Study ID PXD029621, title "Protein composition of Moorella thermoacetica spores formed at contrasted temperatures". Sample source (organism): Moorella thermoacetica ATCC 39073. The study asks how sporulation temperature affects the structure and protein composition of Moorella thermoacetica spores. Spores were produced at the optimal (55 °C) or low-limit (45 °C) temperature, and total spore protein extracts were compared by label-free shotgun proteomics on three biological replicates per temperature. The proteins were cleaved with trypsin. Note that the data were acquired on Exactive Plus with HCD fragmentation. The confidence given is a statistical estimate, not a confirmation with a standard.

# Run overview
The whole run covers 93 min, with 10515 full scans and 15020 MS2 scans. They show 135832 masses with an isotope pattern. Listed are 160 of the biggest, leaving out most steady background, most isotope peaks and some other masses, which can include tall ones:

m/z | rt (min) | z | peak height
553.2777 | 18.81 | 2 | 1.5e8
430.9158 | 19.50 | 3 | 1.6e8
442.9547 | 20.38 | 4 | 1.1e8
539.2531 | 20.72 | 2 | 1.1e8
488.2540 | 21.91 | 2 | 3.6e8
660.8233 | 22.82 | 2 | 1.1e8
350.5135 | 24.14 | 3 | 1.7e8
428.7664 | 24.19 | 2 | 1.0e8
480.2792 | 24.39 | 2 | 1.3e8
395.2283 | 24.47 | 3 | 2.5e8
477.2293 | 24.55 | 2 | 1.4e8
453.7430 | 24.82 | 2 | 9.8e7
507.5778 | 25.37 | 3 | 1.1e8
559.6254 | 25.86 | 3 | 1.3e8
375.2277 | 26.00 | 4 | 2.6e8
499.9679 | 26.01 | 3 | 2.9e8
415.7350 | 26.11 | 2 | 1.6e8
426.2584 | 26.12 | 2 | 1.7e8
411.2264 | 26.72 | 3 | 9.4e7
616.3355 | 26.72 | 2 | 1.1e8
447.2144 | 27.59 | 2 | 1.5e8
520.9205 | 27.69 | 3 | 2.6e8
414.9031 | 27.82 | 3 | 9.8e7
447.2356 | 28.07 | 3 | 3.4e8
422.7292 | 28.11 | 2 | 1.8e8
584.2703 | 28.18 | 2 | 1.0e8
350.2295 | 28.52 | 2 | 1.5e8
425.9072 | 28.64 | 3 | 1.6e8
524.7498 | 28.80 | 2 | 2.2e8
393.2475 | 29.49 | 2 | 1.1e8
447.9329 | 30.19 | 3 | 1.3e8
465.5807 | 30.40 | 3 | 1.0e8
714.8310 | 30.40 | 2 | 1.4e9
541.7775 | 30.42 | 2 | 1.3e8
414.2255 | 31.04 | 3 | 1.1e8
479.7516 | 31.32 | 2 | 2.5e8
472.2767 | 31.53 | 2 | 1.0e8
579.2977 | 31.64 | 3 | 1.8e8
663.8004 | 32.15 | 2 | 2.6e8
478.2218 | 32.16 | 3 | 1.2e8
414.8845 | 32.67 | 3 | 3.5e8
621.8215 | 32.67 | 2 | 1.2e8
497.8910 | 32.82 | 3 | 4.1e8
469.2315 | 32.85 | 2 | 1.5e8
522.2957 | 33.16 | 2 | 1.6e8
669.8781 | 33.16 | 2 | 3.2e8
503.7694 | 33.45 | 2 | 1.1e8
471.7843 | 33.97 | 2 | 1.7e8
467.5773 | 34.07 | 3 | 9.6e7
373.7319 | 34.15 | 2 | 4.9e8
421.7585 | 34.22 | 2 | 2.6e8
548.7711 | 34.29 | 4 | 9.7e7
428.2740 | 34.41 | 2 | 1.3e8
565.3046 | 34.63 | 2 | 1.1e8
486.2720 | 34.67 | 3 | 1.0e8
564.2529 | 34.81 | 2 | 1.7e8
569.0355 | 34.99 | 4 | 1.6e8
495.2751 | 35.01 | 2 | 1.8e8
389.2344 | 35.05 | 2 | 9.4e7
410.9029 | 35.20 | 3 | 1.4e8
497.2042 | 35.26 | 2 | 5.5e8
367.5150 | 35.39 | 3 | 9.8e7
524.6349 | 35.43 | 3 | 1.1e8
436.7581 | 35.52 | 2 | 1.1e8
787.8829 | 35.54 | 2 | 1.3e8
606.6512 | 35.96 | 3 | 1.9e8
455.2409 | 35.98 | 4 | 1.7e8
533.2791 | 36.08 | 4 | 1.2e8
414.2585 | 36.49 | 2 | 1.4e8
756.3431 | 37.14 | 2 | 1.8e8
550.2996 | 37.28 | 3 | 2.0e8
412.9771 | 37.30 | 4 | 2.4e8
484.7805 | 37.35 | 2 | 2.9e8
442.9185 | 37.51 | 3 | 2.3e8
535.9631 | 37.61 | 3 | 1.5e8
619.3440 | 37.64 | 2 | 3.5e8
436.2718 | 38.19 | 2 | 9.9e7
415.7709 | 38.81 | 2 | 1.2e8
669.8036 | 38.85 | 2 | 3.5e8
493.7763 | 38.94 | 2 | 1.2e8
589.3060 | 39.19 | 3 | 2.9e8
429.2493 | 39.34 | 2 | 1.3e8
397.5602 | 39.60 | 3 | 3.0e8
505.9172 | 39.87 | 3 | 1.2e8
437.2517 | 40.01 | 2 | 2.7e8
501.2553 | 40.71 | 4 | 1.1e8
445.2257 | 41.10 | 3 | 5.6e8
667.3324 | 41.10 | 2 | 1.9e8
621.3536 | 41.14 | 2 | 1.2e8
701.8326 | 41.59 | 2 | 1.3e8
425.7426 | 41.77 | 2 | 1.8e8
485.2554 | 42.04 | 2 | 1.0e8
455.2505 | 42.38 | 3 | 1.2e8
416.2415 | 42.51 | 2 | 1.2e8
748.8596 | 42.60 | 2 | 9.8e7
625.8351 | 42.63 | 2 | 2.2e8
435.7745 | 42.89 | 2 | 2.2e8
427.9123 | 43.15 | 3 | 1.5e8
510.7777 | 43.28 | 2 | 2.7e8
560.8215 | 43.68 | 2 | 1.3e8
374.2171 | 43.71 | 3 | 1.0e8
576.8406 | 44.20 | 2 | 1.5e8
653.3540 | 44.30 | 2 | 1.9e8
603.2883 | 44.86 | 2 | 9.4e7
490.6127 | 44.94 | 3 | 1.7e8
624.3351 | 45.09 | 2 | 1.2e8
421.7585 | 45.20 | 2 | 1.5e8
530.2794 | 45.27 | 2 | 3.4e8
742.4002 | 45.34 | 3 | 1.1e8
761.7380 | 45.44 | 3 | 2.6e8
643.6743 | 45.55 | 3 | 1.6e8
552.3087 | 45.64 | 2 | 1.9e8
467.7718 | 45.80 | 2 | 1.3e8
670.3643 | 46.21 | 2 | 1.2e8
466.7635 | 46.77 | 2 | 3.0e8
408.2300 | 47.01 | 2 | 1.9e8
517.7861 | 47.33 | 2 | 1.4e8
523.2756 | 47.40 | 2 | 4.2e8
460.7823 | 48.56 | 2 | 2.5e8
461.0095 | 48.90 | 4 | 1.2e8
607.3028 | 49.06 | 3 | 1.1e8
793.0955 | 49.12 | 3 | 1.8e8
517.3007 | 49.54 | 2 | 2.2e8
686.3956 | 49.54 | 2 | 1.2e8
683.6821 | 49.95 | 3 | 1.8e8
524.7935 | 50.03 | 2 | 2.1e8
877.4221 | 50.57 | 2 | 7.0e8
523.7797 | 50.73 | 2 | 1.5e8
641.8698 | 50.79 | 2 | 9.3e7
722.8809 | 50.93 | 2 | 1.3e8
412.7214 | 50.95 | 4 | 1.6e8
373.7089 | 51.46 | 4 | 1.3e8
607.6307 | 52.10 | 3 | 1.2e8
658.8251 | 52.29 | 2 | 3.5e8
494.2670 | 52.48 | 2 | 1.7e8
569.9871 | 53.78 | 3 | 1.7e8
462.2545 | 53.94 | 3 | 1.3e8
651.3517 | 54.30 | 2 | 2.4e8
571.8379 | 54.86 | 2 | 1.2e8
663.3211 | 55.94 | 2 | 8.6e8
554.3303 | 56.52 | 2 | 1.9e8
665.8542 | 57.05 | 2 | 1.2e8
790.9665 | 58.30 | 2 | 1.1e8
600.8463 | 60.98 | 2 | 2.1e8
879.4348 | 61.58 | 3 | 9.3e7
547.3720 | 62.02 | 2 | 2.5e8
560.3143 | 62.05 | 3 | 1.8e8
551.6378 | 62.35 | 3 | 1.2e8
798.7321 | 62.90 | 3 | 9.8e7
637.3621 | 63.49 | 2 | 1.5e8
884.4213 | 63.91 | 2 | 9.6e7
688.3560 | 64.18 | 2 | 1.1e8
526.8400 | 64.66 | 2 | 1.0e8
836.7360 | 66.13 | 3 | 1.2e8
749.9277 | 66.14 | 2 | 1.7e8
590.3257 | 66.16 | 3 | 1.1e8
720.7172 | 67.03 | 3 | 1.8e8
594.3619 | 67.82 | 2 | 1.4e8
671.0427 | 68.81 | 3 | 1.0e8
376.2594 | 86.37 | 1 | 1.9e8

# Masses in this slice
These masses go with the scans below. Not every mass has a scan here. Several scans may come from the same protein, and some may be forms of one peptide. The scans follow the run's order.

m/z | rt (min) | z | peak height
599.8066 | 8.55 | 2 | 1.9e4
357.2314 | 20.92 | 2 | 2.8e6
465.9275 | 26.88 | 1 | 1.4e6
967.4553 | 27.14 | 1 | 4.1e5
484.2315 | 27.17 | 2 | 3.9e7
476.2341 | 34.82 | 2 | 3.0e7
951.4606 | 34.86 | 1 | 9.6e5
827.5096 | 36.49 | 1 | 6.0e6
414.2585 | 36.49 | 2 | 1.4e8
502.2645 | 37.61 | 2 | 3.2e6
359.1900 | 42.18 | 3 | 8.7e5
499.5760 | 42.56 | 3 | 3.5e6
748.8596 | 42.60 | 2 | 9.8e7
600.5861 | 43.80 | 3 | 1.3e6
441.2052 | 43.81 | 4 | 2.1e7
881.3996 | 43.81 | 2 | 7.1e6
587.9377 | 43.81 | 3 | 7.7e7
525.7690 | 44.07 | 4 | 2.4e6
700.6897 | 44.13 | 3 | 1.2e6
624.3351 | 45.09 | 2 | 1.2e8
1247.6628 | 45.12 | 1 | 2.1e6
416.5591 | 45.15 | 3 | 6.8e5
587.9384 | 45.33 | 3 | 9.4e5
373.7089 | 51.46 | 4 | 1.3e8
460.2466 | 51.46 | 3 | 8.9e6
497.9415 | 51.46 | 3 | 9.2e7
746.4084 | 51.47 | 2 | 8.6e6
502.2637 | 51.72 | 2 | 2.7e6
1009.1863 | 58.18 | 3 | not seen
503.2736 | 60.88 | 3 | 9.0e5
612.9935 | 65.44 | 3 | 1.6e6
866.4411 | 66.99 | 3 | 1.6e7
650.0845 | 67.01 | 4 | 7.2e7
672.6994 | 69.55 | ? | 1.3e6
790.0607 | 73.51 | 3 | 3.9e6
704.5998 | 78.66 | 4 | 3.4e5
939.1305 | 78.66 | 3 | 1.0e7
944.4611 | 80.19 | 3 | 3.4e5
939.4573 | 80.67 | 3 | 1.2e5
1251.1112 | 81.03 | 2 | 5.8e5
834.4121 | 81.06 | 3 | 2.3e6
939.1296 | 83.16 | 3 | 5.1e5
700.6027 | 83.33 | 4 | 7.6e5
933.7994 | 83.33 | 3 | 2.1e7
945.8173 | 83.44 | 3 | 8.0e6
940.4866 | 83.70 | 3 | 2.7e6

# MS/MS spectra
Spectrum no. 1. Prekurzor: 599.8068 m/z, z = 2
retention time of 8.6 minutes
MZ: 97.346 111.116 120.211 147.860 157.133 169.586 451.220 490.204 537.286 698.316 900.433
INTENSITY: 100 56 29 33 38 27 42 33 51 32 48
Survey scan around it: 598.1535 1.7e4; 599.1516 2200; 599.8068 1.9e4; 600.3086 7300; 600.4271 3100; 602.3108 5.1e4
Proposed sequence: ALNPEHPHQR (0.60)
Protein: Pyruvate:ferredoxin oxidoreductase (Moth_0064, Q2RMD6), if the peptide is right
Fragment assignments:
ion	m/z
y4	537.286
y7	900.433
a2	157.133

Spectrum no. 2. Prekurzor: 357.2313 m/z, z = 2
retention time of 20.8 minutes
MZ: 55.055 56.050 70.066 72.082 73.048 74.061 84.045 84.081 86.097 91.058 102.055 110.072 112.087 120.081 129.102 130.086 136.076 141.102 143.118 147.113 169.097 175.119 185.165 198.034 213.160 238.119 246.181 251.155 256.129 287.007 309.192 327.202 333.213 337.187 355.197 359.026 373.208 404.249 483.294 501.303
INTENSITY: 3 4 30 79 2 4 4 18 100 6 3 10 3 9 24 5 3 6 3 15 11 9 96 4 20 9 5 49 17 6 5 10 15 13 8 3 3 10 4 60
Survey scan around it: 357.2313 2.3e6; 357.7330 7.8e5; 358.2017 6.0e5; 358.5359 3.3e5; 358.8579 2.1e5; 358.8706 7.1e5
Proposed sequence: VLPASVK (0.99)
Protein: Pyruvate:ferredoxin oxidoreductase (Moth_0064, Q2RMD6)
Fragment assignments:
ion	m/z
L/I immonium	86.097
a2	185.165
V immonium	72.082
y5	501.303
y5++	251.155
P immonium	70.066
y1-H2O	129.102
b2	213.160
K-NH3 immonium	84.081
int. PAS	256.129
y1	147.113
y3	333.213
int. PA	169.097
y4	404.249
int. PAS-H2O	238.119
int. PASV	355.197
int. PA-CO	141.102
y1-NH3	130.086
y2	246.181
y5-H2O	483.294

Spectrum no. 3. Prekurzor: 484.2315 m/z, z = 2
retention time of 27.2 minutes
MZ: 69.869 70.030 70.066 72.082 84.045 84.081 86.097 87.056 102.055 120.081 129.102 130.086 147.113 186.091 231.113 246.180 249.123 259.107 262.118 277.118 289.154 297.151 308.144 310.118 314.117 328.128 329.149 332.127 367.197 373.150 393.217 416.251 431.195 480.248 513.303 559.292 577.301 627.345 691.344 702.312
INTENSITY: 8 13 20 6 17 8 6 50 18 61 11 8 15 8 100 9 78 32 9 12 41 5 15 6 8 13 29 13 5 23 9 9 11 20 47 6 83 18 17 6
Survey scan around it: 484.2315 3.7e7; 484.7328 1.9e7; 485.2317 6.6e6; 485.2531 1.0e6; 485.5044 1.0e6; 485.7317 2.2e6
Proposed sequence: EFNPSM(ox)VK (0.99)
Protein: Pyruvate:ferredoxin oxidoreductase (Moth_0064, Q2RMD6)
Fragment assignments:
ion	m/z
y5	577.301
a2	249.123
F immonium	120.081
N immonium	87.056
y5-CH4SO	513.303
y5++	289.154
b2-H2O	259.107
b3-H2O	373.150
P immonium	70.066
y4	480.248
a1	102.055
y6-CH4SO	627.345
E-H2O immonium	84.045
y6	691.344
y1	147.113
int. PSM(ox)	332.127
b2	277.118
y1-H2O	129.102
int. PSM(ox)V	431.195
int. FN	262.118
y4-CH4SO	416.251
y3	393.217
y2	246.180
int. PSM(ox)-H2O	314.117
y1-NH3	130.086
K-NH3 immonium	84.081
y5-H2O	559.292
V immonium	72.082

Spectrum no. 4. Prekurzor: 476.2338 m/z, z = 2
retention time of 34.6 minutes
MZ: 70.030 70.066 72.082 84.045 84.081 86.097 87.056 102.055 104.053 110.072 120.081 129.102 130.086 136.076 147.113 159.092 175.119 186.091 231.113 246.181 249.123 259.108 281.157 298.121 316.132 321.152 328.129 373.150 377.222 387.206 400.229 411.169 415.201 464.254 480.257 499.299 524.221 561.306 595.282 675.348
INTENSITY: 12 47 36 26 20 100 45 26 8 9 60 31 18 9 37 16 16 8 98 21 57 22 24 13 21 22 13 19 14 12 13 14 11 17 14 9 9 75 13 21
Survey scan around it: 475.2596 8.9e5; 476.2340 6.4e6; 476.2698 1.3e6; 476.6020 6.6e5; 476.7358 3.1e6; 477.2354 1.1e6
Relative to scan 3, the neutral mass is about 16.00 Da lighter. Shared peaks include that scan's y1 and y2. Moved by the same mass, divided by the ion's charge: that scan's y3 to 377.222, y4 to 464.254, y5 to 561.306, y5++ to 281.157, y6 to 675.348.
Proposed sequence: EFNPSMVK (0.99)
Protein: Pyruvate:ferredoxin oxidoreductase (Moth_0064, Q2RMD6)
Fragment assignments:
ion	m/z
y5	561.306
F immonium	120.081
a2	249.123
P immonium	70.066
N immonium	87.056
y1	147.113
V immonium	72.082
y1-H2O	129.102
a1	102.055
E-H2O immonium	84.045
y5++	281.157
b2-H2O	259.108
y6	675.348
int. PSM	316.132
y2	246.181
K-NH3 immonium	84.081
b3-H2O	373.150
y1-NH3	130.086
y4	464.254
y3	377.222
int. PSM-H2O	298.121
int. PSMV	415.201
M immonium	104.053

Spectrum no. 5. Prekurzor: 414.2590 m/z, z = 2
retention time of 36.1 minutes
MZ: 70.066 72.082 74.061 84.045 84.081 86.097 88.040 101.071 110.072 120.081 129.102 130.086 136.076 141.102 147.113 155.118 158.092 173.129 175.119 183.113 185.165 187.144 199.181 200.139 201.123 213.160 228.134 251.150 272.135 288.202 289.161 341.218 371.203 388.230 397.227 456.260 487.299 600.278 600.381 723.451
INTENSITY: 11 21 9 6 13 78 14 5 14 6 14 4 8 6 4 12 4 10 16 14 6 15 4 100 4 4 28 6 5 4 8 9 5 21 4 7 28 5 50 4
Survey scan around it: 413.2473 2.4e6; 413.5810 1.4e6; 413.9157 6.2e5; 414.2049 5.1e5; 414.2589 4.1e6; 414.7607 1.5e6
Proposed sequence: NILVVGGR (0.99)
Protein: Pyruvate:ferredoxin oxidoreductase (Moth_0064, Q2RMD6)
Fragment assignments:
ion	m/z
a2	200.139
L/I immonium	86.097
y6	600.381
y5	487.299
b2	228.134
y4	388.230
V immonium	72.082
y1	175.119
b3	341.218
y3	289.161
int. LV-CO	185.165
y3-NH3	272.135
y4-NH3	371.203
int. LV	213.160
y1-NH3	158.092

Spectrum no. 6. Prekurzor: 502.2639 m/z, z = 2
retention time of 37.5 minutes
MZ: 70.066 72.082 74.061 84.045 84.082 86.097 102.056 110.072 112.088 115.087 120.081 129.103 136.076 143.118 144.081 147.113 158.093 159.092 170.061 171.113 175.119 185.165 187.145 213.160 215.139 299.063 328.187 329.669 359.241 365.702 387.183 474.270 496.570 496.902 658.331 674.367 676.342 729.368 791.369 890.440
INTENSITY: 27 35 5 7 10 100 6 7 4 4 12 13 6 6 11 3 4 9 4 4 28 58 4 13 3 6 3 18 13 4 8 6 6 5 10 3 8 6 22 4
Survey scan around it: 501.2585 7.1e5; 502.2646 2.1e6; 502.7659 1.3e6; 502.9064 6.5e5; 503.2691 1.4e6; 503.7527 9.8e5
Proposed sequence: LVDW(ox)DAIR (0.90)
Protein: Pyruvate:ferredoxin oxidoreductase (Moth_0064, Q2RMD6)
Fragment assignments:
ion	m/z
L/I immonium	86.097
a2	185.165
V immonium	72.082
y1	175.119
y6	791.369
y5-H2O++	329.669
b2	213.160
y3	359.241
y5-H2O	658.331
W immonium	159.092
y6-H2O++	387.183
y5	676.342
y4	474.270
y7	890.440
R-NH3 immonium	112.088
y1-NH3	158.093
b3	328.187

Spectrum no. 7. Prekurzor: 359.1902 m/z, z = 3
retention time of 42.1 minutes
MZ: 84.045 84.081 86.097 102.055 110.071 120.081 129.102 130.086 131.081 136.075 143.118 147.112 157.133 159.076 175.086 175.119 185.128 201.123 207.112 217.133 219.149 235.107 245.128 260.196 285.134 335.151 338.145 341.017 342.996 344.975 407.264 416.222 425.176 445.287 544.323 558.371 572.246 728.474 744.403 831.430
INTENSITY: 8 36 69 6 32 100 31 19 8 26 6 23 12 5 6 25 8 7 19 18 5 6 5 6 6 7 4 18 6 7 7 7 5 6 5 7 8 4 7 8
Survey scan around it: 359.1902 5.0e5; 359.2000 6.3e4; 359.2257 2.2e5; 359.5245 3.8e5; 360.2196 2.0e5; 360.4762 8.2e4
Proposed sequence: PFSAEHFLK (0.99)
Protein: Pyruvate:ferredoxin oxidoreductase (Moth_0064, Q2RMD6)
Fragment assignments:
ion	m/z
F immonium	120.081
L/I immonium	86.097
K-NH3 immonium	84.081
H immonium	110.071
y1-H2O	129.102
y1	147.112
int. FS-CO	207.112
y1-NH3	130.086
a2	217.133
E-H2O immonium	84.045
int. SA-CO	131.081
y7	831.430
y3	407.264
y7++	416.222
b6++	335.151
y6	744.403
E immonium	102.055
int. FS	235.107
int. HF	285.134
y2	260.196
b2	245.128
int. SAEH	425.176
int. SA	159.076
y4	544.323
int. AEH	338.145

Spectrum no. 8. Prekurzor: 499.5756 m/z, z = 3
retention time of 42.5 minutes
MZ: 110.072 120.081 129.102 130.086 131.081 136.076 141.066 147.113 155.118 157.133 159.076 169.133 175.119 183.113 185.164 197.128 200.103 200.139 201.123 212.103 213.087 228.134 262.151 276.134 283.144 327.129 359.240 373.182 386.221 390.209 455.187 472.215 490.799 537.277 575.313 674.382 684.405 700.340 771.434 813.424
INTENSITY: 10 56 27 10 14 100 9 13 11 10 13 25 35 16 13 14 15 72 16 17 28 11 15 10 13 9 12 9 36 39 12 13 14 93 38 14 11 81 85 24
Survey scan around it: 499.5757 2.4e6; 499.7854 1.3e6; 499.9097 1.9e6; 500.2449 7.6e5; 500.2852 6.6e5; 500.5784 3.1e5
Proposed sequence: GTAQNPDIYFQSR (0.99)
Protein: Pyruvate:ferredoxin oxidoreductase (Moth_0064, Q2RMD6)
Fragment assignments:
ion	m/z
Y immonium	136.076
y4	537.277
y5	700.340
F immonium	120.081
y3	390.209
y1	175.119
int. PD	213.087
y6	813.424
b3-H2O	212.103
y2	262.151
int. AQ	200.103
a2	131.081
b5	472.215
b2	159.076
b5-NH3	455.187
int. FQ	276.134
y3-NH3	373.182
int. NPD	327.129
b2-H2O	141.066
Probable second peptide in the scan: NLPVTDALR (2+), giving b2 228.134, y3 359.240, y5 575.313, y6 674.382, y7 771.434

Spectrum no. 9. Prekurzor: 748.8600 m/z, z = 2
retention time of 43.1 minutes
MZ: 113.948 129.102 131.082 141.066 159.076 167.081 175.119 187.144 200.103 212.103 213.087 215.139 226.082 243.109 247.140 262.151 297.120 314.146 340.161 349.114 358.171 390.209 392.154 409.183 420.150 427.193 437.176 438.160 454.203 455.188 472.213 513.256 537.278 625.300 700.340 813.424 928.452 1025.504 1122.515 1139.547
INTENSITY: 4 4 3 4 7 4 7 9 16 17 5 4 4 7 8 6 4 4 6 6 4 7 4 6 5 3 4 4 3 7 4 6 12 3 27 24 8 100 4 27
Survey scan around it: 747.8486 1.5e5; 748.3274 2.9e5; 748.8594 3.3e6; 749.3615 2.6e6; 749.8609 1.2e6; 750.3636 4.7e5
The same neutral mass as scan 8, in a different charge state. Shared peaks include scan 8's b2, b5, y1, y2, y3, y4, y5 and y6.
Proposed sequence: GTAQNPDIYFQSR (0.99)
Protein: Pyruvate:ferredoxin oxidoreductase (Moth_0064, Q2RMD6)
Fragment assignments:
ion	m/z
y8	1025.504
y9	1139.547
y5	700.340
y6	813.424
b3-H2O	212.103
int. AQ	200.103
y4	537.278
y7	928.452
y3	390.209
y1	175.119
b2	159.076
b5-NH3	455.188
int. QN	243.109
y2	262.151
b4-H2O	340.161
y8++	513.256
int. PD	213.087
b5	472.213
b2-H2O	141.066
int. AQN	314.146
y9-NH3	1122.515
b4	358.171
b5-H2O	454.203
a2	131.082
y10-H2O++	625.300

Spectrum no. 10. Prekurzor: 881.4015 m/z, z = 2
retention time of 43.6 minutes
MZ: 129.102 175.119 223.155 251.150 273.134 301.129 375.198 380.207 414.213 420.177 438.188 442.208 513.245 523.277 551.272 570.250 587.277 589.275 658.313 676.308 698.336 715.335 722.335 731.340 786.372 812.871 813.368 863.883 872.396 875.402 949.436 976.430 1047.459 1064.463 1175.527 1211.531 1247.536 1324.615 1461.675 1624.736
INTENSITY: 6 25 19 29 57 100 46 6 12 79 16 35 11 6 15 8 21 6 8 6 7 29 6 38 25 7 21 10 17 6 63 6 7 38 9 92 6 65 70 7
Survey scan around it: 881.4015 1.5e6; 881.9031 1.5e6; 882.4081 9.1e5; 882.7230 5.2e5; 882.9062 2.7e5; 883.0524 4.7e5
Proposed sequence: HYHLFDYAGAPDAER (0.99)
Protein: Pyruvate:ferredoxin oxidoreductase (Moth_0064, Q2RMD6)
Fragment assignments:
ion	m/z
b2	301.129
y11	1211.531
b3-H2O	420.177
y13	1461.675
y12	1324.615
y9	949.436
a2	273.134
y3	375.198
y10	1064.463
y13++	731.340
int. HL	251.150
y7	715.335
y8	786.372
y1	175.119
b6	813.368
y5	587.277
int. HL-CO	223.155
precursor-H2O++	872.396
b3	438.188
b4	551.272
int. YHL	414.213
int. HLFD	513.245
b10	1175.527
y5-NH3	570.250
y6	658.313
b5	698.336
y14++	812.871
y14	1624.736
b8	1047.459
y13-H2O++	722.335
b7	976.430
a4	523.277

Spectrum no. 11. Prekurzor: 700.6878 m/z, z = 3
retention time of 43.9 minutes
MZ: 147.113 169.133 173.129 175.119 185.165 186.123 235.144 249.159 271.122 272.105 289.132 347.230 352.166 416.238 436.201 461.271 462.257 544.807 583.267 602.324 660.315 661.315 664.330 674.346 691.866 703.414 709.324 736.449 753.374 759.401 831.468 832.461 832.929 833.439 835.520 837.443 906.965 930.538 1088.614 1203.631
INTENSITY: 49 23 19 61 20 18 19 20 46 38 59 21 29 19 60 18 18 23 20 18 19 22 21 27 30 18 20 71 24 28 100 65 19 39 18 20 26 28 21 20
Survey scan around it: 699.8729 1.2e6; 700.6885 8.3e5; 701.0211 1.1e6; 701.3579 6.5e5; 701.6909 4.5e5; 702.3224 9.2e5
Proposed sequence: C(cam)KFFGLGSDGTVGANKNSIK (0.99)
Protein: Pyruvate:ferredoxin oxidoreductase (Moth_0064, Q2RMD6)
Fragment assignments:
ion	m/z
y8	831.468
b3	436.201
b2	289.132
y1	147.113
b2-H2O	271.122
b2-NH3	272.105
int. FFG	352.166
y16++	759.401
y9	930.538
y14++	674.346
b6	753.374
y11++	544.807
y3	347.230
y11	1088.614
b4	583.267
y12	1203.631
y17++	832.929
y8++	416.238
y4	461.271
y12++	602.324
y6	703.414

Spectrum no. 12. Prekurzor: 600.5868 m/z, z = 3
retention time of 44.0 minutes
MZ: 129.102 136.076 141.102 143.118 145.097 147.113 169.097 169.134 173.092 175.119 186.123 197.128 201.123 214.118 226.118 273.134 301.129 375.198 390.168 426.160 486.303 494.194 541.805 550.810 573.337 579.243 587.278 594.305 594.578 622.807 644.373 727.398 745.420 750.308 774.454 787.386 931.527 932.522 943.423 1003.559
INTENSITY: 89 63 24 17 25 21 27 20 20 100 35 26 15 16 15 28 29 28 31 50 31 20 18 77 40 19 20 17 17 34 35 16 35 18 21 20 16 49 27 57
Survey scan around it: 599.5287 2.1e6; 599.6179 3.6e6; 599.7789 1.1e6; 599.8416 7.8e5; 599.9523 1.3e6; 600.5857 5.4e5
Proposed sequence: HYHLFDYAGAPDAER and a calcium ion in place of two protons (+37.947 Da), position not fixed by the fragments (0.40)
Protein: Pyruvate:ferredoxin oxidoreductase (Moth_0064, Q2RMD6), if the peptide is right
Fragment assignments:
ion	m/z
y1	175.119
Y immonium	136.076
b6++	426.160
b2	301.129
y3	375.198
a2	273.134
y5	587.278
y13++	750.308
precursor-H2O+++	594.578
int. GAP	226.118

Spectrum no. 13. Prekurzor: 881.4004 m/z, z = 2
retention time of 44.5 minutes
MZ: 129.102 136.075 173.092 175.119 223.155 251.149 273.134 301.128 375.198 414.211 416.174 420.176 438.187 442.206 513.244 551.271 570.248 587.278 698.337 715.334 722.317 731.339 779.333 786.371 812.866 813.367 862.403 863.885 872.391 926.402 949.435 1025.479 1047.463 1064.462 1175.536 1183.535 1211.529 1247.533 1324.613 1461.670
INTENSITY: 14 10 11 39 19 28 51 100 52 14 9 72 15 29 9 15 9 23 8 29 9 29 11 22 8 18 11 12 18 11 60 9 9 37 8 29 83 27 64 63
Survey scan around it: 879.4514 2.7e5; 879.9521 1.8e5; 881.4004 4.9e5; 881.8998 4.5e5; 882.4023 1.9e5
The same precursor as scan 10. Shared peaks include scan 10's y8, y9, y10, y11, y12, y13, y13++ and y14++.
Proposed sequence: HYHLFDYAGAPDAER (0.99)
Protein: Pyruvate:ferredoxin oxidoreductase (Moth_0064, Q2RMD6)
Fragment assignments:
ion	m/z
b2	301.128
y11	1211.529
b3-H2O	420.176
y12	1324.613
y13	1461.670
y9	949.435
y3	375.198
a2	273.134
y1	175.119
y10	1064.462
y7	715.334
y13++	731.339
int. HL	251.149
y5	587.278
y8	786.371
int. HL-CO	223.155
b6	813.367
precursor-H2O++	872.391
b4	551.271
b3	438.187
int. YHL	414.211
Y immonium	136.075
int. HLFD	513.244
y5-NH3	570.248
b8	1047.463
b5	698.337
y14++	812.866

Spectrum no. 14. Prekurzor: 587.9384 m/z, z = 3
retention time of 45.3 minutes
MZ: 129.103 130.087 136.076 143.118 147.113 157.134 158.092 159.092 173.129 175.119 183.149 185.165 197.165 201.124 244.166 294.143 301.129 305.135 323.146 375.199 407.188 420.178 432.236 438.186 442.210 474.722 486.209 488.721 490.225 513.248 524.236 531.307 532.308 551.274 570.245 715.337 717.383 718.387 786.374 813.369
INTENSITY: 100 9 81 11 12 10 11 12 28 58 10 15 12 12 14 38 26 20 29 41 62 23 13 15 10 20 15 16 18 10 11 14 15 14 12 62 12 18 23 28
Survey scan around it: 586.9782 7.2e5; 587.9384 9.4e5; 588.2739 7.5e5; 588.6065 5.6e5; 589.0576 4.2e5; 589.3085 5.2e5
Same neutral mass as scan 10, in a different charge state, but 2 min later. Recurring here: that scan's b2, b3, b4, b6, y1, y3, y7 and y8.
Proposed sequence: HYHLFDYAGAPDAER (0.99)
Protein: Pyruvate:ferredoxin oxidoreductase (Moth_0064, Q2RMD6)
Fragment assignments:
ion	m/z
Y immonium	136.076
y7	715.337
b6++	407.188
y1	175.119
y3	375.199
y5++	294.143
b6	813.369
b2	301.129
y8	786.374
b3-H2O	420.178
y4	490.225
b7++	488.721
b3	438.186
b4	551.274
b8++	524.236
y1-NH3	158.092
int. HLFD	513.248
y12+++	442.210

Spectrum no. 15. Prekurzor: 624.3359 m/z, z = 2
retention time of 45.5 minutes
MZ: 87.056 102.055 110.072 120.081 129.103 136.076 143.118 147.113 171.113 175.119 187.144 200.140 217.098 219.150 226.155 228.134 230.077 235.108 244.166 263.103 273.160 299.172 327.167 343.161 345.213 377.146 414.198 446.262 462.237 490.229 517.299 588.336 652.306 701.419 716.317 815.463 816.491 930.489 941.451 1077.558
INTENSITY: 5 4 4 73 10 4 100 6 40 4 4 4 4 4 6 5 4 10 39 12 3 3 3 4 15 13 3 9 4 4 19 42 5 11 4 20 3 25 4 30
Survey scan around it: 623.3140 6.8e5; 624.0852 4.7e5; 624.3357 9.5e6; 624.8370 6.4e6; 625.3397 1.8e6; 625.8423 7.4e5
Proposed sequence: AVFDNLAATTPK (0.99)
Protein: Pyruvate:ferredoxin oxidoreductase (Moth_0064, Q2RMD6)
Fragment assignments:
ion	m/z
a2	143.118
F immonium	120.081
y6	588.336
b2	171.113
y2	244.166
y10	1077.558
y9	930.489
y8	815.463
y5	517.299
y3	345.213
int. FDN	377.146
int. FD	263.103
y7	701.419
y1-H2O	129.103
int. FD-CO	235.108
y4	446.262
y2-H2O	226.155
y1	147.113
int. NL	228.134
N immonium	87.056
int. FDNL	490.229
int. DNL	343.161
int. NL-CO	200.140
int. DN	230.077
int. DNLA	414.198
int. NLA	299.172

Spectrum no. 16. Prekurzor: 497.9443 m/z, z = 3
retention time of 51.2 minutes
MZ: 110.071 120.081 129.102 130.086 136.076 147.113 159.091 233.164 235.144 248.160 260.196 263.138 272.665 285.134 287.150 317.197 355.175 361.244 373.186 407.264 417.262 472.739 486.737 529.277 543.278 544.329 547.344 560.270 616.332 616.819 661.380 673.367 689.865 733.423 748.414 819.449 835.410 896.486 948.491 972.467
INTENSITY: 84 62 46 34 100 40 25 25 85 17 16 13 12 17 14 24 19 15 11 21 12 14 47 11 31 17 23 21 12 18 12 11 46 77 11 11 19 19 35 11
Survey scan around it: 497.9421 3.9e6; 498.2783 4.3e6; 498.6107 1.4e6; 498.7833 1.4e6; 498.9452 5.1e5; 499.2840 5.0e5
Compared with scan 7, this peptide measures about 416.26 Da heavier. Shared peaks include that scan's y1, y2, y3 and y4. Moved by the same mass, divided by the ion's charge: scan 7's b2 to 661.380 (b5 here), b6++ to 543.278 (b9++ here).
Proposed sequence: LFRPFSAEHFLK (0.99)
Protein: Pyruvate:ferredoxin oxidoreductase (Moth_0064, Q2RMD6)
Fragment assignments:
ion	m/z
H immonium	110.071
F immonium	120.081
y1-H2O	129.102
y11++	689.865
y1	147.113
b8	948.491
y1-NH3	130.086
b9++	543.278
a2	233.164
y3	407.264
int. HF	285.134
y4	544.329
y2	260.196
b3	417.262
y4++	272.665
b5	661.380
y10++	616.332
y5	673.367
y9-H2O++	529.277
b7	819.449
b6	748.414

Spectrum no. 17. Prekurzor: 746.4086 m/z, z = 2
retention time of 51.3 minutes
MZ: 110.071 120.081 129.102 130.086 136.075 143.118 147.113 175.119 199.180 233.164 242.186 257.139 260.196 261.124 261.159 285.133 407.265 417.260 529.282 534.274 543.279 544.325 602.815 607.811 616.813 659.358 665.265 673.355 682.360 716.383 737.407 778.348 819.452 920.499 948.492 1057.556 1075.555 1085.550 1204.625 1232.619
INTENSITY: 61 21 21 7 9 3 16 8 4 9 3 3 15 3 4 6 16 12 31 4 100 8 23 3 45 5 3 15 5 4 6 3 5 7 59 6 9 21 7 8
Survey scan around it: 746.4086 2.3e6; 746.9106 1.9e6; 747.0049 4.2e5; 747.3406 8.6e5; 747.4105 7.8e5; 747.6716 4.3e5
Same neutral mass as scan 16, in a different charge state and at about the same time. The peaks in common include scan 16's b3, b7, b8, b9++, y1, y2, y3 and y4.
Proposed sequence: LFRPFSAEHFLK (0.99)
Protein: Pyruvate:ferredoxin oxidoreductase (Moth_0064, Q2RMD6)
Fragment assignments:
ion	m/z
b9++	543.279
H immonium	110.071
b8	948.492
b10++	616.813
F immonium	120.081
b9	1085.550
y1-H2O	129.102
y1	147.113
y3	407.265
y2	260.196
b3	417.260
y9	1075.555
a2	233.164
y4	544.325
b10	1232.619
a8	920.499
y1-NH3	130.086
a10	1204.625
a9	1057.556
precursor-H2O++	737.407
int. HF	285.133
b7	819.452
b2	261.159
b9-H2O++	534.274
y2-H2O	242.186
b10-H2O++	607.811
int. HF-CO	257.139

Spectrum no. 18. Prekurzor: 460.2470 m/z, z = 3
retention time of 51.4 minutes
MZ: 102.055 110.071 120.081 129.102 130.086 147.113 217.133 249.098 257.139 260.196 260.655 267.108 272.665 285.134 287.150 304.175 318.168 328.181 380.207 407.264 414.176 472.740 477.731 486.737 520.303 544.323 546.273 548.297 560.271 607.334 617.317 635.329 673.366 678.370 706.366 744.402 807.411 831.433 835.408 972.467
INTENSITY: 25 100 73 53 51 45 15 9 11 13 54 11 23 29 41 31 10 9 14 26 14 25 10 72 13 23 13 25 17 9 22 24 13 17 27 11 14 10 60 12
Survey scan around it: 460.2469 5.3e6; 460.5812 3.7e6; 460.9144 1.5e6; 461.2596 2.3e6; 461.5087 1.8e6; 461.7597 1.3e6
Relative to scan 17, this peptide measures about 113.08 Da lighter. The two peak together, so the shorter may have broken off the longer in the ion source. Shared peaks include that scan's y1, y2, y3 and y4. Moved by the same mass, divided by the ion's charge: scan 17's b3 to 304.175 (b2 here), b7 to 706.366 (b6 here), b8 to 835.408 (b7 here), b9 to 972.467 (b8 here), b9++ to 486.737 (b8++ here).
Proposed sequence: FRPFSAEHFLK (0.99)
Protein: Pyruvate:ferredoxin oxidoreductase (Moth_0064, Q2RMD6)
Fragment assignments:
ion	m/z
H immonium	110.071
F immonium	120.081
b8++	486.737
b7	835.408
y1-H2O	129.102
y1-NH3	130.086
y1	147.113
b2-NH3	287.150
b2	304.175
int. HF	285.134
b6	706.366
y3	407.264
E immonium	102.055
b4	548.297
b5	635.329
y4++	272.665
y4	544.323
b5-H2O	617.317
b9++	560.271
a6	678.370
a7	807.411
int. EHF	414.176
y2	260.196
y5	673.366
a4	520.303
b8	972.467
y6	744.402
int. HF-CO	257.139
int. EH	267.108
b5++	318.168
b8-H2O++	477.731
y7	831.433
int. EH-H2O	249.098
a5	607.334
y5-H2O++	328.181

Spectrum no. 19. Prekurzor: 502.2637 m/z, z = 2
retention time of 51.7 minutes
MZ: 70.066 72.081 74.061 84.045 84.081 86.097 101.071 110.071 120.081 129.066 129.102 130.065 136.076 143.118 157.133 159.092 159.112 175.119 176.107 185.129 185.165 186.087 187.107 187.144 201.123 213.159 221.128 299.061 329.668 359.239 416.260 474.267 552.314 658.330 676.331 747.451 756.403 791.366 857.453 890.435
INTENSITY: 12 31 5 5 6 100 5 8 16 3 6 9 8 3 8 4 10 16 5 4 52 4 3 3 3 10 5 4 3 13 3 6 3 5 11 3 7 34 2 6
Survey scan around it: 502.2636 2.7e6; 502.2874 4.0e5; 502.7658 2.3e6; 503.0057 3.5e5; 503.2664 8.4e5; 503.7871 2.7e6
Same precursor as scan 6, but 14 min later. The peaks in common include scan 6's b2, y1, y3, y4, y6 and y7.
Proposed sequence: LVDW(ox)DAIR (0.75)
Protein: Pyruvate:ferredoxin oxidoreductase (Moth_0064, Q2RMD6), if the peptide is right
Fragment assignments:
ion	m/z
L/I immonium	86.097
a2	185.165
y6	791.366
V immonium	72.081
y1	175.119
y3	359.239
b2	213.159
int. AI-CO	157.133
y4	474.267
y7	890.435
y5-H2O	658.330
int. AI	185.129
W immonium	159.092
y5-H2O++	329.668

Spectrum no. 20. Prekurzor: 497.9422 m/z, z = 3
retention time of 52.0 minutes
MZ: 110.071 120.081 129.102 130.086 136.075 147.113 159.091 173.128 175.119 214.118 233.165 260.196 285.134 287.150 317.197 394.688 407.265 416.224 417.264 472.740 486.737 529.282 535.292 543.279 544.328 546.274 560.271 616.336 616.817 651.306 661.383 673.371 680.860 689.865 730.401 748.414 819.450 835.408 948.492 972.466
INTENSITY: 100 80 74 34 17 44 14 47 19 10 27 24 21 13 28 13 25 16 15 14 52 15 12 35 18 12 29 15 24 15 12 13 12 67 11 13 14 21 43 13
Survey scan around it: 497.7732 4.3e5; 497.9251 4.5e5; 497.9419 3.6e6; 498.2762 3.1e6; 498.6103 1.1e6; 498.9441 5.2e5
Same neutral mass as scan 17, at another charge. Shared peaks include scan 17's b7, b8, b9++, b10++, y1, y2, y3 and y4.
Proposed sequence: LFRPFSAEHFLK (0.99)
Protein: Pyruvate:ferredoxin oxidoreductase (Moth_0064, Q2RMD6)
Fragment assignments:
ion	m/z
H immonium	110.071
F immonium	120.081
y1-H2O	129.102
y11++	689.865
y1	147.113
b8	948.492
b9++	543.279
y1-NH3	130.086
a2	233.165
y3	407.265
b10++	616.817
y2	260.196
int. HF	285.134
y4	544.328
y7++	416.224
y9-H2O++	529.282
y10++	616.336
b3	417.264
b7	819.450
y5	673.371
b6	748.414
b5	661.383
y11-H2O++	680.860
b6-H2O	730.401

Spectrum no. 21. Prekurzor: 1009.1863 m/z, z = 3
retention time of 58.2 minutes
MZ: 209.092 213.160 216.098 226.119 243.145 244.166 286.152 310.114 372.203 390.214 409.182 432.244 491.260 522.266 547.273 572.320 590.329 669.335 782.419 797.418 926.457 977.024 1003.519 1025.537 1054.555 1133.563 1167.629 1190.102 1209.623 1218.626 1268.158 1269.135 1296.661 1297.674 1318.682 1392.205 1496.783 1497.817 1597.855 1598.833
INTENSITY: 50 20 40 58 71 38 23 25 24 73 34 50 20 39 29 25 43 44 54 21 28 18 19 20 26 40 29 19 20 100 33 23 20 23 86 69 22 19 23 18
Proposed sequence: NKFTVGITDDVTHTSLEIKEHIDTSPK (0.99)
Protein: Pyruvate:ferredoxin oxidoreductase (Moth_0064, Q2RMD6)
Fragment assignments:
ion	m/z
y22++	1218.626
y24++	1318.682
b3	390.214
b2	243.145
y25++	1392.205
b2-NH3	226.119
y4	432.244
b5	590.329
y20++	1133.563
y2	244.166
y23++	1268.158
y10	1167.629
y5	547.273
y8	926.457
y9	1054.555
b5-H2O	572.320
b3-H2O	372.203
y14	1597.855
b23++	1297.674
y13	1496.783
y7	797.418
y22-H2O++	1209.623
y11	1296.661
b4	491.260
y18++	1025.537
precursor-NH3+++	1003.519
y21++	1190.102

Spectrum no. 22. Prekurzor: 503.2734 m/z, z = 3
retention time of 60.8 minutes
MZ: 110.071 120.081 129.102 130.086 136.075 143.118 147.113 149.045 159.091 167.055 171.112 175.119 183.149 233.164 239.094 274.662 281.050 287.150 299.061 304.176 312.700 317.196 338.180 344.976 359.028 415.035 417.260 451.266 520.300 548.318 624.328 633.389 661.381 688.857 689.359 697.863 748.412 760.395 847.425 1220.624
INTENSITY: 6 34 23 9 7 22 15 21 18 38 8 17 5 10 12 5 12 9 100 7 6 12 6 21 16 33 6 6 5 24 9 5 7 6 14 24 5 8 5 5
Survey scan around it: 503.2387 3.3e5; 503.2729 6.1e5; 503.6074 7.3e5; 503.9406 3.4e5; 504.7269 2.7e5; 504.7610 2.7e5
Against scan 16, this peptide measures about 15.99 Da heavier. Shared peaks include that scan's b3, b5, b6 and y1. Shifted by that mass, divided by the ion's charge: that scan's y5 to 689.359, y10++ to 624.328, y11++ to 697.863.
Proposed sequence: LFRPFSAEH(ox)FLK (0.70)
Protein: Pyruvate:ferredoxin oxidoreductase (Moth_0064, Q2RMD6), if the peptide is right
Fragment assignments:
ion	m/z
F immonium	120.081
y11++	697.863
y1-H2O	129.102
y1	147.113
y5	689.359
a2	233.164
y10++	624.328
y1-NH3	130.086
y6	760.395
b5	661.381
H immonium	110.071
b3	417.260
y11-H2O++	688.857
a5	633.389
y7	847.425
b6	748.412

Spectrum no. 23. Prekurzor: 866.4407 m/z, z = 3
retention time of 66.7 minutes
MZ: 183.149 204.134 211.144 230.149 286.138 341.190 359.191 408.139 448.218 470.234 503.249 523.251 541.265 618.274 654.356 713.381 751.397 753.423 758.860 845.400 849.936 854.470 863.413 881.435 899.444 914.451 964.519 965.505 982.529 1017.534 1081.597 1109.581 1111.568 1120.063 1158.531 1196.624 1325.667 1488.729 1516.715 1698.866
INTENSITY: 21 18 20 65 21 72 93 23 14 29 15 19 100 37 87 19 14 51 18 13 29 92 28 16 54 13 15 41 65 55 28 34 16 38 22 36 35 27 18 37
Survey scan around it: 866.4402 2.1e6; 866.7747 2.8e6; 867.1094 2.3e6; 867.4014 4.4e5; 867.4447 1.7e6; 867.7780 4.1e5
Proposed sequence: TKEPGSLGEPLYEDVQTVLAEHGK (0.99)
Protein: Pyruvate:ferredoxin oxidoreductase (Moth_0064, Q2RMD6)
Fragment assignments:
ion	m/z
b3	359.191
y8	854.470
y6	654.356
y3	341.190
b2	230.149
y9	982.529
b9	899.444
y7	753.423
y9-NH3	965.505
y21++	1120.063
int. PLYED	618.274
y15	1698.866
y11	1196.624
y12	1325.667
b11	1109.581
y4	470.234
y15++	849.936
b16-H2O++	863.413
y10	1081.597
y13	1488.729
int. YED	408.139
int. PL-CO	183.149
int. PL	211.144
b7	713.381
b14	1516.715
y2	204.134
b14++	758.860
b9-H2O	881.435
y9-H2O	964.519
int. EPLY	503.249
y16++	914.451

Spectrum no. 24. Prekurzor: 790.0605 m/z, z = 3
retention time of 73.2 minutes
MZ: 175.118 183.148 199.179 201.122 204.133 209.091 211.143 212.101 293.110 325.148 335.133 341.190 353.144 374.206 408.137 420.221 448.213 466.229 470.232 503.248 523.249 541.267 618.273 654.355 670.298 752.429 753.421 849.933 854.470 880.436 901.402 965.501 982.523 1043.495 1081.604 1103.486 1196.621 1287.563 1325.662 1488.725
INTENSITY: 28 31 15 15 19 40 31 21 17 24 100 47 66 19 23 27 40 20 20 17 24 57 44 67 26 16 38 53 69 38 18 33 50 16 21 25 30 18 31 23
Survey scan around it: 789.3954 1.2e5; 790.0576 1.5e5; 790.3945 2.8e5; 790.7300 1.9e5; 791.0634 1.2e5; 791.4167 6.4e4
Against scan 23, this peptide measures about 229.14 Da lighter. Shared peaks include scan 23's y7, y8, y9, y10, y11, y12, y13 and y15++. Moved by the same mass: scan 23's b9 to 670.298 (b7 here), b11 to 880.436 (b9 here), b14 to 1287.563 (b12 here).
Proposed sequence: EPGSLGEPLYEDVQTVLAEHGK (0.99)
Protein: Pyruvate:ferredoxin oxidoreductase (Moth_0064, Q2RMD6)
Fragment assignments:
ion	m/z
y8	854.470
y6	654.355
b4-H2O	353.144
b6	541.267
y15++	849.933
y9	982.523
y3	341.190
int. PLYED	618.273
b2-H2O	209.091
b9	880.436
y7	753.421
y9-NH3	965.501
int. PL	211.143
int. PL-CO	183.148
y12	1325.662
y11	1196.621
b7	670.298
b6-H2O	523.249
y13	1488.725
int. YED	408.137
y10	1081.604
b5-H2O	466.229
y4	470.232
int. PLY	374.206
y2	204.133
b12	1287.563
int. EPLY	503.248
int. YE	293.110
b10	1043.495
int. SL	201.122

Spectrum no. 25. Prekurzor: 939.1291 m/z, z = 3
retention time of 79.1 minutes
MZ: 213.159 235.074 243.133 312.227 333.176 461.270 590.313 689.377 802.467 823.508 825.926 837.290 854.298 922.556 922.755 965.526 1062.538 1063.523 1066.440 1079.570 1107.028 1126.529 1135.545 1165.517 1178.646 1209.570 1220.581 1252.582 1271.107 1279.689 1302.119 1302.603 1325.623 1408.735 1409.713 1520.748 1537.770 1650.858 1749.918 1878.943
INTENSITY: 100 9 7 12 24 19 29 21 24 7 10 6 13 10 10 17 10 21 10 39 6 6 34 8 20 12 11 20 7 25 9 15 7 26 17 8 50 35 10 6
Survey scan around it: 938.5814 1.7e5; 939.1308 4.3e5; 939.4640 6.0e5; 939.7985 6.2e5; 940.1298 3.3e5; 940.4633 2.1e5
Proposed sequence: VIVSM(ox)GSSC(cam)EVIEETVNYLVEKGEK (0.99)
Protein: Pyruvate:ferredoxin oxidoreductase (Moth_0064, Q2RMD6)
Fragment assignments:
ion	m/z
b2	213.159
y13	1537.770
y9	1079.570
y14	1650.858
y20++	1135.545
y5	590.313
y12	1408.735
y11	1279.689
y7	802.467
y3	333.176
y18++	1063.523
y6	689.377
y22++	1252.582
y10	1178.646
y4	461.270
y8	965.526
b3	312.227
y22-CH4SO++	1220.581
y9-NH3	1062.538
y14++	825.926
b10	1066.440
y15	1749.918
y23++	1302.119
int. SM(ox)	235.074
y13-NH3	1520.748
b11	1165.517
int. IE	243.133
y16	1878.943
y20-H2O++	1126.529
y19++	1107.028

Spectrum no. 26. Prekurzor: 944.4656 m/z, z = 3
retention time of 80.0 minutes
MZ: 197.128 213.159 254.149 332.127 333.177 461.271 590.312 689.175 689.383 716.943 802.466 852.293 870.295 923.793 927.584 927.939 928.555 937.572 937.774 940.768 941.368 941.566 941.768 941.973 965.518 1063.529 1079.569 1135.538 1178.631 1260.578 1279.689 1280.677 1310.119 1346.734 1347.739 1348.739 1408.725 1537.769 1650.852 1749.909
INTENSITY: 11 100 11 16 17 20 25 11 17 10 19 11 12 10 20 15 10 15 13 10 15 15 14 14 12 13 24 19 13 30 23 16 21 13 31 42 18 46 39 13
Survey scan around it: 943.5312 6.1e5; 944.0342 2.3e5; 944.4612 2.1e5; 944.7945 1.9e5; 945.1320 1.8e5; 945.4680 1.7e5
Relative to scan 25, the neutral mass is about 16.01 Da heavier. The peaks in common include scan 25's y10, y11, y12, y13, y14, y15, y18++ and y20++. Moved by the same mass, divided by the ion's charge: scan 25's y22++ to 1260.578, y23++ to 1310.119.
Proposed sequence: VIVSM(diox)GSSC(cam)EVIEETVNYLVEKGEK (0.90)
Protein: Pyruvate:ferredoxin oxidoreductase (Moth_0064, Q2RMD6)
Fragment assignments:
ion	m/z
b2	213.159
y13	1537.769
y14	1650.852
y22++	1260.578
y5	590.312
y9	1079.569
y11	1279.689
y23++	1310.119
y4	461.271
y20++	1135.538
y7	802.466
y12	1408.725
y6	689.383
y3	333.177
y10	1178.631
y18++	1063.529
y15	1749.909
y8	965.518

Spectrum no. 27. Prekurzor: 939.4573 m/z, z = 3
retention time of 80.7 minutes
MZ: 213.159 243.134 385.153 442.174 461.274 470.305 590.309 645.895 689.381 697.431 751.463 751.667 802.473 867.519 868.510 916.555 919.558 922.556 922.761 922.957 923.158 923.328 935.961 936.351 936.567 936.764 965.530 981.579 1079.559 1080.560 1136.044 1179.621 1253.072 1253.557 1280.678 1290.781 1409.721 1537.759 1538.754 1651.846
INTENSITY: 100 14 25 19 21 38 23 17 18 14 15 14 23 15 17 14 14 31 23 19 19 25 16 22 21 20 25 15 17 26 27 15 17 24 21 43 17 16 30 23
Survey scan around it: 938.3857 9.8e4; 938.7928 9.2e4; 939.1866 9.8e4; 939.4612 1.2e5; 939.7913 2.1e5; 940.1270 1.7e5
Against scan 25, this peptide measures about 0.98 Da heavier. Shared peaks include scan 25's b2, y4, y5, y6, y7 and y8. Moved by the same mass: that scan's y9 to 1080.560, y10 to 1179.621, y11 to 1280.678, y12 to 1409.721, y13 to 1538.754.
Proposed sequence: VIVSM(ox)GSSC(cam)EVIEETVN(deam)YLVEKGEK (0.98)
Protein: Pyruvate:ferredoxin oxidoreductase (Moth_0064, Q2RMD6)
Fragment assignments:
ion	m/z
b2	213.159
y13	1538.754
y20++	1136.044
y9	1080.560
y8	965.530
y14	1651.846
y7	802.473
y5	590.309
y4	461.274
y11	1280.678
y6	689.381
y12	1409.721
y22++	1253.072
y10	1179.621
int. IE	243.134

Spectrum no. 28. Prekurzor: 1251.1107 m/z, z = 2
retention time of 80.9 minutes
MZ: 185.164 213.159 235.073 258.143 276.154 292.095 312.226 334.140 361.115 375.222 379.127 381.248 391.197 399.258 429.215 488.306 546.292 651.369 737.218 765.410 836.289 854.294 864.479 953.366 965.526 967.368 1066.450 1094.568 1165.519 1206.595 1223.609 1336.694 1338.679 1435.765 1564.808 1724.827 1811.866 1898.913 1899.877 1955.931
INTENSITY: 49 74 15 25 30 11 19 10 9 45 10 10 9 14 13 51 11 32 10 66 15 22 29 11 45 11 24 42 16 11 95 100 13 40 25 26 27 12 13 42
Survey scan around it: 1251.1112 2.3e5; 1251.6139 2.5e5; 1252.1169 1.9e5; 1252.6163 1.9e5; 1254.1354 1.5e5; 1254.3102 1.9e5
Relative to scan 25, this peptide measures about 314.16 Da lighter. The peaks in common include scan 25's b2, b3, b10 and b11. Shifted by that mass: that scan's y5 to 276.154 (y2 here), y6 to 375.222 (y3 here), y7 to 488.306 (y4 here), y8 to 651.369 (y5 here), y9 to 765.410 (y6 here).
Proposed sequence: VIVSM(ox)GSSC(cam)EVIEETVNYLVEK (0.99)
Protein: Pyruvate:ferredoxin oxidoreductase (Moth_0064, Q2RMD6)
Fragment assignments:
ion	m/z
y11	1336.694
y10	1223.609
b2	213.159
y6	765.410
y4	488.306
a2	185.164
y3	375.222
y8	965.526
y9	1094.568
y17	1955.931
y12	1435.765
y5	651.369
y2	276.154
y7	864.479
y15	1811.866
y14	1724.827
y2-H2O	258.143
y13	1564.808
b10	1066.450
b3	312.226
b11	1165.519
int. SM(ox)	235.073
b4	399.258
y16	1898.913
b5	546.292
int. SM(ox)G	292.095
y10-NH3	1206.595
b4-H2O	381.248
int. SM(ox)GS	379.127
int. VSM(ox)	334.140
int. NYL	391.197

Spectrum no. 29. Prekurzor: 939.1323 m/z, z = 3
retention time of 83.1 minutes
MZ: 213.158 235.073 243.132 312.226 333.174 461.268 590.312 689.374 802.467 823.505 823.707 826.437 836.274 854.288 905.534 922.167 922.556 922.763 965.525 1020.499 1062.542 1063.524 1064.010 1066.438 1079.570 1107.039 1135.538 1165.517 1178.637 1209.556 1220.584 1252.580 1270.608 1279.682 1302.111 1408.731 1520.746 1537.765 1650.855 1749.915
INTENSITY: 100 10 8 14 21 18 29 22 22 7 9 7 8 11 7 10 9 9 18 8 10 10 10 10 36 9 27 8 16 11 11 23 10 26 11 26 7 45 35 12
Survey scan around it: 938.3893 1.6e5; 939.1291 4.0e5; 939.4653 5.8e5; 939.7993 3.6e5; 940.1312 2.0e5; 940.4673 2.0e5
Same precursor as scan 25, but 4 min later. The peaks in common include scan 25's y13, y14, y15, y18++, y19++, y20++, y22++ and y23++.
Proposed sequence: VIVSM(ox)GSSC(cam)EVIEETVNYLVEKGEK (0.99)
Protein: Pyruvate:ferredoxin oxidoreductase (Moth_0064, Q2RMD6)
Fragment assignments:
ion	m/z
b2	213.158
y13	1537.765
y9	1079.570
y14	1650.855
y5	590.312
y20++	1135.538
y11	1279.682
y12	1408.731
y22++	1252.580
y7	802.467
y6	689.374
y3	333.174
y8	965.525
y4	461.268
y10	1178.637
b3	312.226
y15	1749.915
y23++	1302.111
b10	1066.438
b23++	1270.608
y9-NH3	1062.542
int. SM(ox)	235.073
y18++	1063.524
y19++	1107.039
int. IE	243.132
b11	1165.517
y13-NH3	1520.746

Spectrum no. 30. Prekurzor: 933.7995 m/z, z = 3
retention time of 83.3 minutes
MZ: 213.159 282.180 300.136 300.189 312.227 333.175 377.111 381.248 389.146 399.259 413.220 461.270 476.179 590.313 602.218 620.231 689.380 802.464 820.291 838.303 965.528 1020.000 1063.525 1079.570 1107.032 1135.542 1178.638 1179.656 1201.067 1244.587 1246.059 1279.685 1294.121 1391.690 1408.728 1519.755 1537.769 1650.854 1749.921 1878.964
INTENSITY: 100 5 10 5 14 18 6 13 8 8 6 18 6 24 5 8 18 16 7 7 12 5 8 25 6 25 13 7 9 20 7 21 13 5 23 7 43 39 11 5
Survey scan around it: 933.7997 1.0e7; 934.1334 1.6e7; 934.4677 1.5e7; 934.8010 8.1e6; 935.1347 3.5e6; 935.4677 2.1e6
Compared with scan 25, this peptide measures about 15.99 Da lighter. Recurring here: scan 25's y12, y13, y14, y15, y16, y18++, y19++ and y20++. Shifted by that mass, divided by the ion's charge: that scan's y22++ to 1244.587, y23++ to 1294.121.
Proposed sequence: VIVSMGSSC(cam)EVIEETVNYLVEKGEK (0.99)
Protein: Pyruvate:ferredoxin oxidoreductase (Moth_0064, Q2RMD6)
Fragment assignments:
ion	m/z
b2	213.159
y13	1537.769
y14	1650.854
y20++	1135.542
y9	1079.570
y5	590.313
y12	1408.728
y11	1279.685
y22++	1244.587
y4	461.270
y3	333.175
y6	689.380
y7	802.464
b3	312.227
b4-H2O	381.248
y23++	1294.121
y10	1178.638
y8	965.528
y15	1749.921
y21++	1201.067
b4	399.259
y18++	1063.525
int. C(cam)EV	389.146
y13-H2O	1519.755
int. SC(cam)EV	476.179
int. SC(cam)E	377.111
y19++	1107.032
y17++	1020.000
y16	1878.964
int. IVS-H2O	282.180
y12-NH3	1391.690
int. IVS	300.189

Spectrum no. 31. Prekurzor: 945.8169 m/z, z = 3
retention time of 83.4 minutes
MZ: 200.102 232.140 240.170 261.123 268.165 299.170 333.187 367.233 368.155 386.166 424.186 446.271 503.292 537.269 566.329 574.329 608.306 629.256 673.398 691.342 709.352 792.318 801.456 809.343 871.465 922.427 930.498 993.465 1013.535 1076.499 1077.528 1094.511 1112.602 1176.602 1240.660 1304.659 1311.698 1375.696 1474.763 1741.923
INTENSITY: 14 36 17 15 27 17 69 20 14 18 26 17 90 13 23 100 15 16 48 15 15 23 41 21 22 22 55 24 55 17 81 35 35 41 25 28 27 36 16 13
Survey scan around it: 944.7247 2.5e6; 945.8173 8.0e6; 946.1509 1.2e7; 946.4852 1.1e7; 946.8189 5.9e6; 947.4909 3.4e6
Proposed sequence: EAANPYYLATPGIVAQVM(ox)EQVAGLTGR (0.99)
Protein: Pyruvate:ferredoxin oxidoreductase (Moth_0064, Q2RMD6)
Fragment assignments:
ion	m/z
y6	574.329
y5	503.292
y10	1077.528
y3	333.187
y9	930.498
y10-CH4SO	1013.535
y7	673.398
y8	801.456
y11	1176.602
y2	232.140
y13	1375.696
y11-CH4SO	1112.602
b10	1094.511
y12	1304.659
int. PGI	268.165
y13-CH4SO	1311.698
int. PYY	424.186
y12-CH4SO	1240.660
b9	993.465
b7-NH3	792.318
int. PGIVAQ	566.329
y17++	871.465
b8	922.427
b7	809.343
int. PGIV	367.233
b4	386.166
b10-H2O	1076.499
int. VAQ	299.170
y4	446.271
b6-NH3	629.256
y14	1474.763
int. PYYLA	608.306
int. PY	261.123
int. PYYLAT	709.352
b4-H2O	368.155
int. AQ	200.102
y17	1741.923
int. PYYL	537.269

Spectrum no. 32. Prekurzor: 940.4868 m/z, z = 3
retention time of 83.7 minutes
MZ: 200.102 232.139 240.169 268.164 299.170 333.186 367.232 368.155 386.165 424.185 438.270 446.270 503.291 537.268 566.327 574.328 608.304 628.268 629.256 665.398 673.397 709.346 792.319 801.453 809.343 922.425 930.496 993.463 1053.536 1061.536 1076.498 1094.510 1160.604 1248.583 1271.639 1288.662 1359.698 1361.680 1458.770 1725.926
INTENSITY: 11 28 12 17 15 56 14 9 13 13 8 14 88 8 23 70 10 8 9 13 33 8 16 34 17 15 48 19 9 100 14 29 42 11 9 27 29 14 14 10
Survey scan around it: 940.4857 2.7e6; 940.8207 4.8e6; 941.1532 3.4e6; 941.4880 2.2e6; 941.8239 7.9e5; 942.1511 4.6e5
Compared with scan 31, this peptide measures about 15.99 Da lighter. Recurring here: that scan's y2, y3, y4, y5, y6, y7, y8 and y9. Shifted by that mass: scan 31's y10 to 1061.536, y11 to 1160.604, y12 to 1288.662, y13 to 1359.698, y14 to 1458.770.
Proposed sequence: EAANPYYLATPGIVAQVMEQVAGLTGR (0.99)
Protein: Pyruvate:ferredoxin oxidoreductase (Moth_0064, Q2RMD6)
Fragment assignments:
ion	m/z
y10	1061.536
y5	503.291
y6	574.328
y3	333.186
y9	930.496
y11	1160.604
y8	801.453
y7	673.397
y13	1359.698
b10	1094.510
y2	232.139
y12	1288.662
int. PGIVAQ	566.327
b9	993.463
b7	809.343
int. PGI	268.164
b7-NH3	792.319
int. VAQ	299.170
b8	922.425
int. PGIV	367.232
b10-H2O	1076.498
y4	446.270
y14	1458.770
int. PYY	424.185
b4	386.165
int. AQ	200.102
b12	1248.583
y17	1725.926
int. PYYLA	608.304
b6-NH3	629.256
b4-H2O	368.155
y12-NH3	1271.639
int. PYYL	537.268
b6-H2O	628.268
int. PGIVA	438.270

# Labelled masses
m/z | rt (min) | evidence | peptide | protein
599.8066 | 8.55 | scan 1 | ALNPEHPHQR (uncertain) | Moth_0064, if the peptide is right
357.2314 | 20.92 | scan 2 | VLPASVK | Moth_0064
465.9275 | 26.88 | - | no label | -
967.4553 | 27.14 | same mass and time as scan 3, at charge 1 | EFNPSM(ox)VK | Moth_0064
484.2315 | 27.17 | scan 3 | EFNPSM(ox)VK | Moth_0064
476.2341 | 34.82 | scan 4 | EFNPSMVK | Moth_0064
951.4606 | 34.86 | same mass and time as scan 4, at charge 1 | EFNPSMVK | Moth_0064
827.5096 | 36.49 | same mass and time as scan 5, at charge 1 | NILVVGGR | Moth_0064
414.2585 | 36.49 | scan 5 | NILVVGGR | Moth_0064
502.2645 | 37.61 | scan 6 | LVDW(ox)DAIR | Moth_0064
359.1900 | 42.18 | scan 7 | PFSAEHFLK | Moth_0064
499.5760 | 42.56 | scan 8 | GTAQNPDIYFQSR | Moth_0064
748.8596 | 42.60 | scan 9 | GTAQNPDIYFQSR | Moth_0064
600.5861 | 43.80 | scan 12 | HYHLFDYAGAPDAER and a calcium ion in place of two protons (+37.947 Da), position not fixed by the fragments (only a guess) | Moth_0064, if the peptide is right
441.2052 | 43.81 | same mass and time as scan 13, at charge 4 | HYHLFDYAGAPDAER | Moth_0064
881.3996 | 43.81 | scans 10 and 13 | HYHLFDYAGAPDAER | Moth_0064
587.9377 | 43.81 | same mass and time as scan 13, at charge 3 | HYHLFDYAGAPDAER | Moth_0064
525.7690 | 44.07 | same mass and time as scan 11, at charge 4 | C(cam)KFFGLGSDGTVGANKNSIK | Moth_0064
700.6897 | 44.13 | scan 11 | C(cam)KFFGLGSDGTVGANKNSIK | Moth_0064
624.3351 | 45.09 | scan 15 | AVFDNLAATTPK | Moth_0064
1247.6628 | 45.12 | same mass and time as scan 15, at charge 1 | AVFDNLAATTPK | Moth_0064
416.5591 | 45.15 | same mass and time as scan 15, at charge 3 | AVFDNLAATTPK | Moth_0064
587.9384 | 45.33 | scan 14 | HYHLFDYAGAPDAER | Moth_0064
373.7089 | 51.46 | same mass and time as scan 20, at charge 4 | LFRPFSAEHFLK | Moth_0064
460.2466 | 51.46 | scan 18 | FRPFSAEHFLK | Moth_0064
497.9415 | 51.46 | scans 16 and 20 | LFRPFSAEHFLK | Moth_0064
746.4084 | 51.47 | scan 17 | LFRPFSAEHFLK | Moth_0064
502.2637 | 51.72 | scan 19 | LVDW(ox)DAIR (uncertain) | Moth_0064, if the peptide is right
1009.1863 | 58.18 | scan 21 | NKFTVGITDDVTHTSLEIKEHIDTSPK | Moth_0064
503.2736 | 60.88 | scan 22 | LFRPFSAEH(ox)FLK (uncertain) | Moth_0064, if the peptide is right
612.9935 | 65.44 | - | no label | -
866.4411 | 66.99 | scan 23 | TKEPGSLGEPLYEDVQTVLAEHGK | Moth_0064
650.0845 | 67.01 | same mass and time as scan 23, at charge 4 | TKEPGSLGEPLYEDVQTVLAEHGK | Moth_0064
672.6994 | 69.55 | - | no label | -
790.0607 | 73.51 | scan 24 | EPGSLGEPLYEDVQTVLAEHGK | Moth_0064
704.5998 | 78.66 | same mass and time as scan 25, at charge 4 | VIVSM(ox)GSSC(cam)EVIEETVNYLVEKGEK | Moth_0064
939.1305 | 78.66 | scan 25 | VIVSM(ox)GSSC(cam)EVIEETVNYLVEKGEK | Moth_0064
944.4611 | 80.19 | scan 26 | VIVSM(diox)GSSC(cam)EVIEETVNYLVEKGEK | Moth_0064
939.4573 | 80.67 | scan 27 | VIVSM(ox)GSSC(cam)EVIEETVN(deam)YLVEKGEK | Moth_0064
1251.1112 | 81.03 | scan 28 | VIVSM(ox)GSSC(cam)EVIEETVNYLVEK | Moth_0064
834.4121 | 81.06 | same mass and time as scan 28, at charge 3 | VIVSM(ox)GSSC(cam)EVIEETVNYLVEK | Moth_0064
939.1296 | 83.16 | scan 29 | VIVSM(ox)GSSC(cam)EVIEETVNYLVEKGEK | Moth_0064
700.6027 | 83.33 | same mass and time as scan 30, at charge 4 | VIVSMGSSC(cam)EVIEETVNYLVEKGEK | Moth_0064
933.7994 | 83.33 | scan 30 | VIVSMGSSC(cam)EVIEETVNYLVEKGEK | Moth_0064
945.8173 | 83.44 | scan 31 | EAANPYYLATPGIVAQVM(ox)EQVAGLTGR | Moth_0064
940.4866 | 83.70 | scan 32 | EAANPYYLATPGIVAQVMEQVAGLTGR | Moth_0064

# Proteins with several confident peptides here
- Scans 2, 3, 4, 5, 6, 7, 8, 9, 10, 11, 13, 14, 15, 16, 17, 18, 20, 21, 23, 24, 25, 26, 27, 28, 29, 30, 31 and 32: 17 peptides of Pyruvate:ferredoxin oxidoreductase (Moth_0064, Q2RMD6). These scans cover residues 192-199, 215-294, 302-320, 328-359, 366-412 and 417-436 of its 1171 residues. Scans 1, 12, 19 and 22 may belong here too.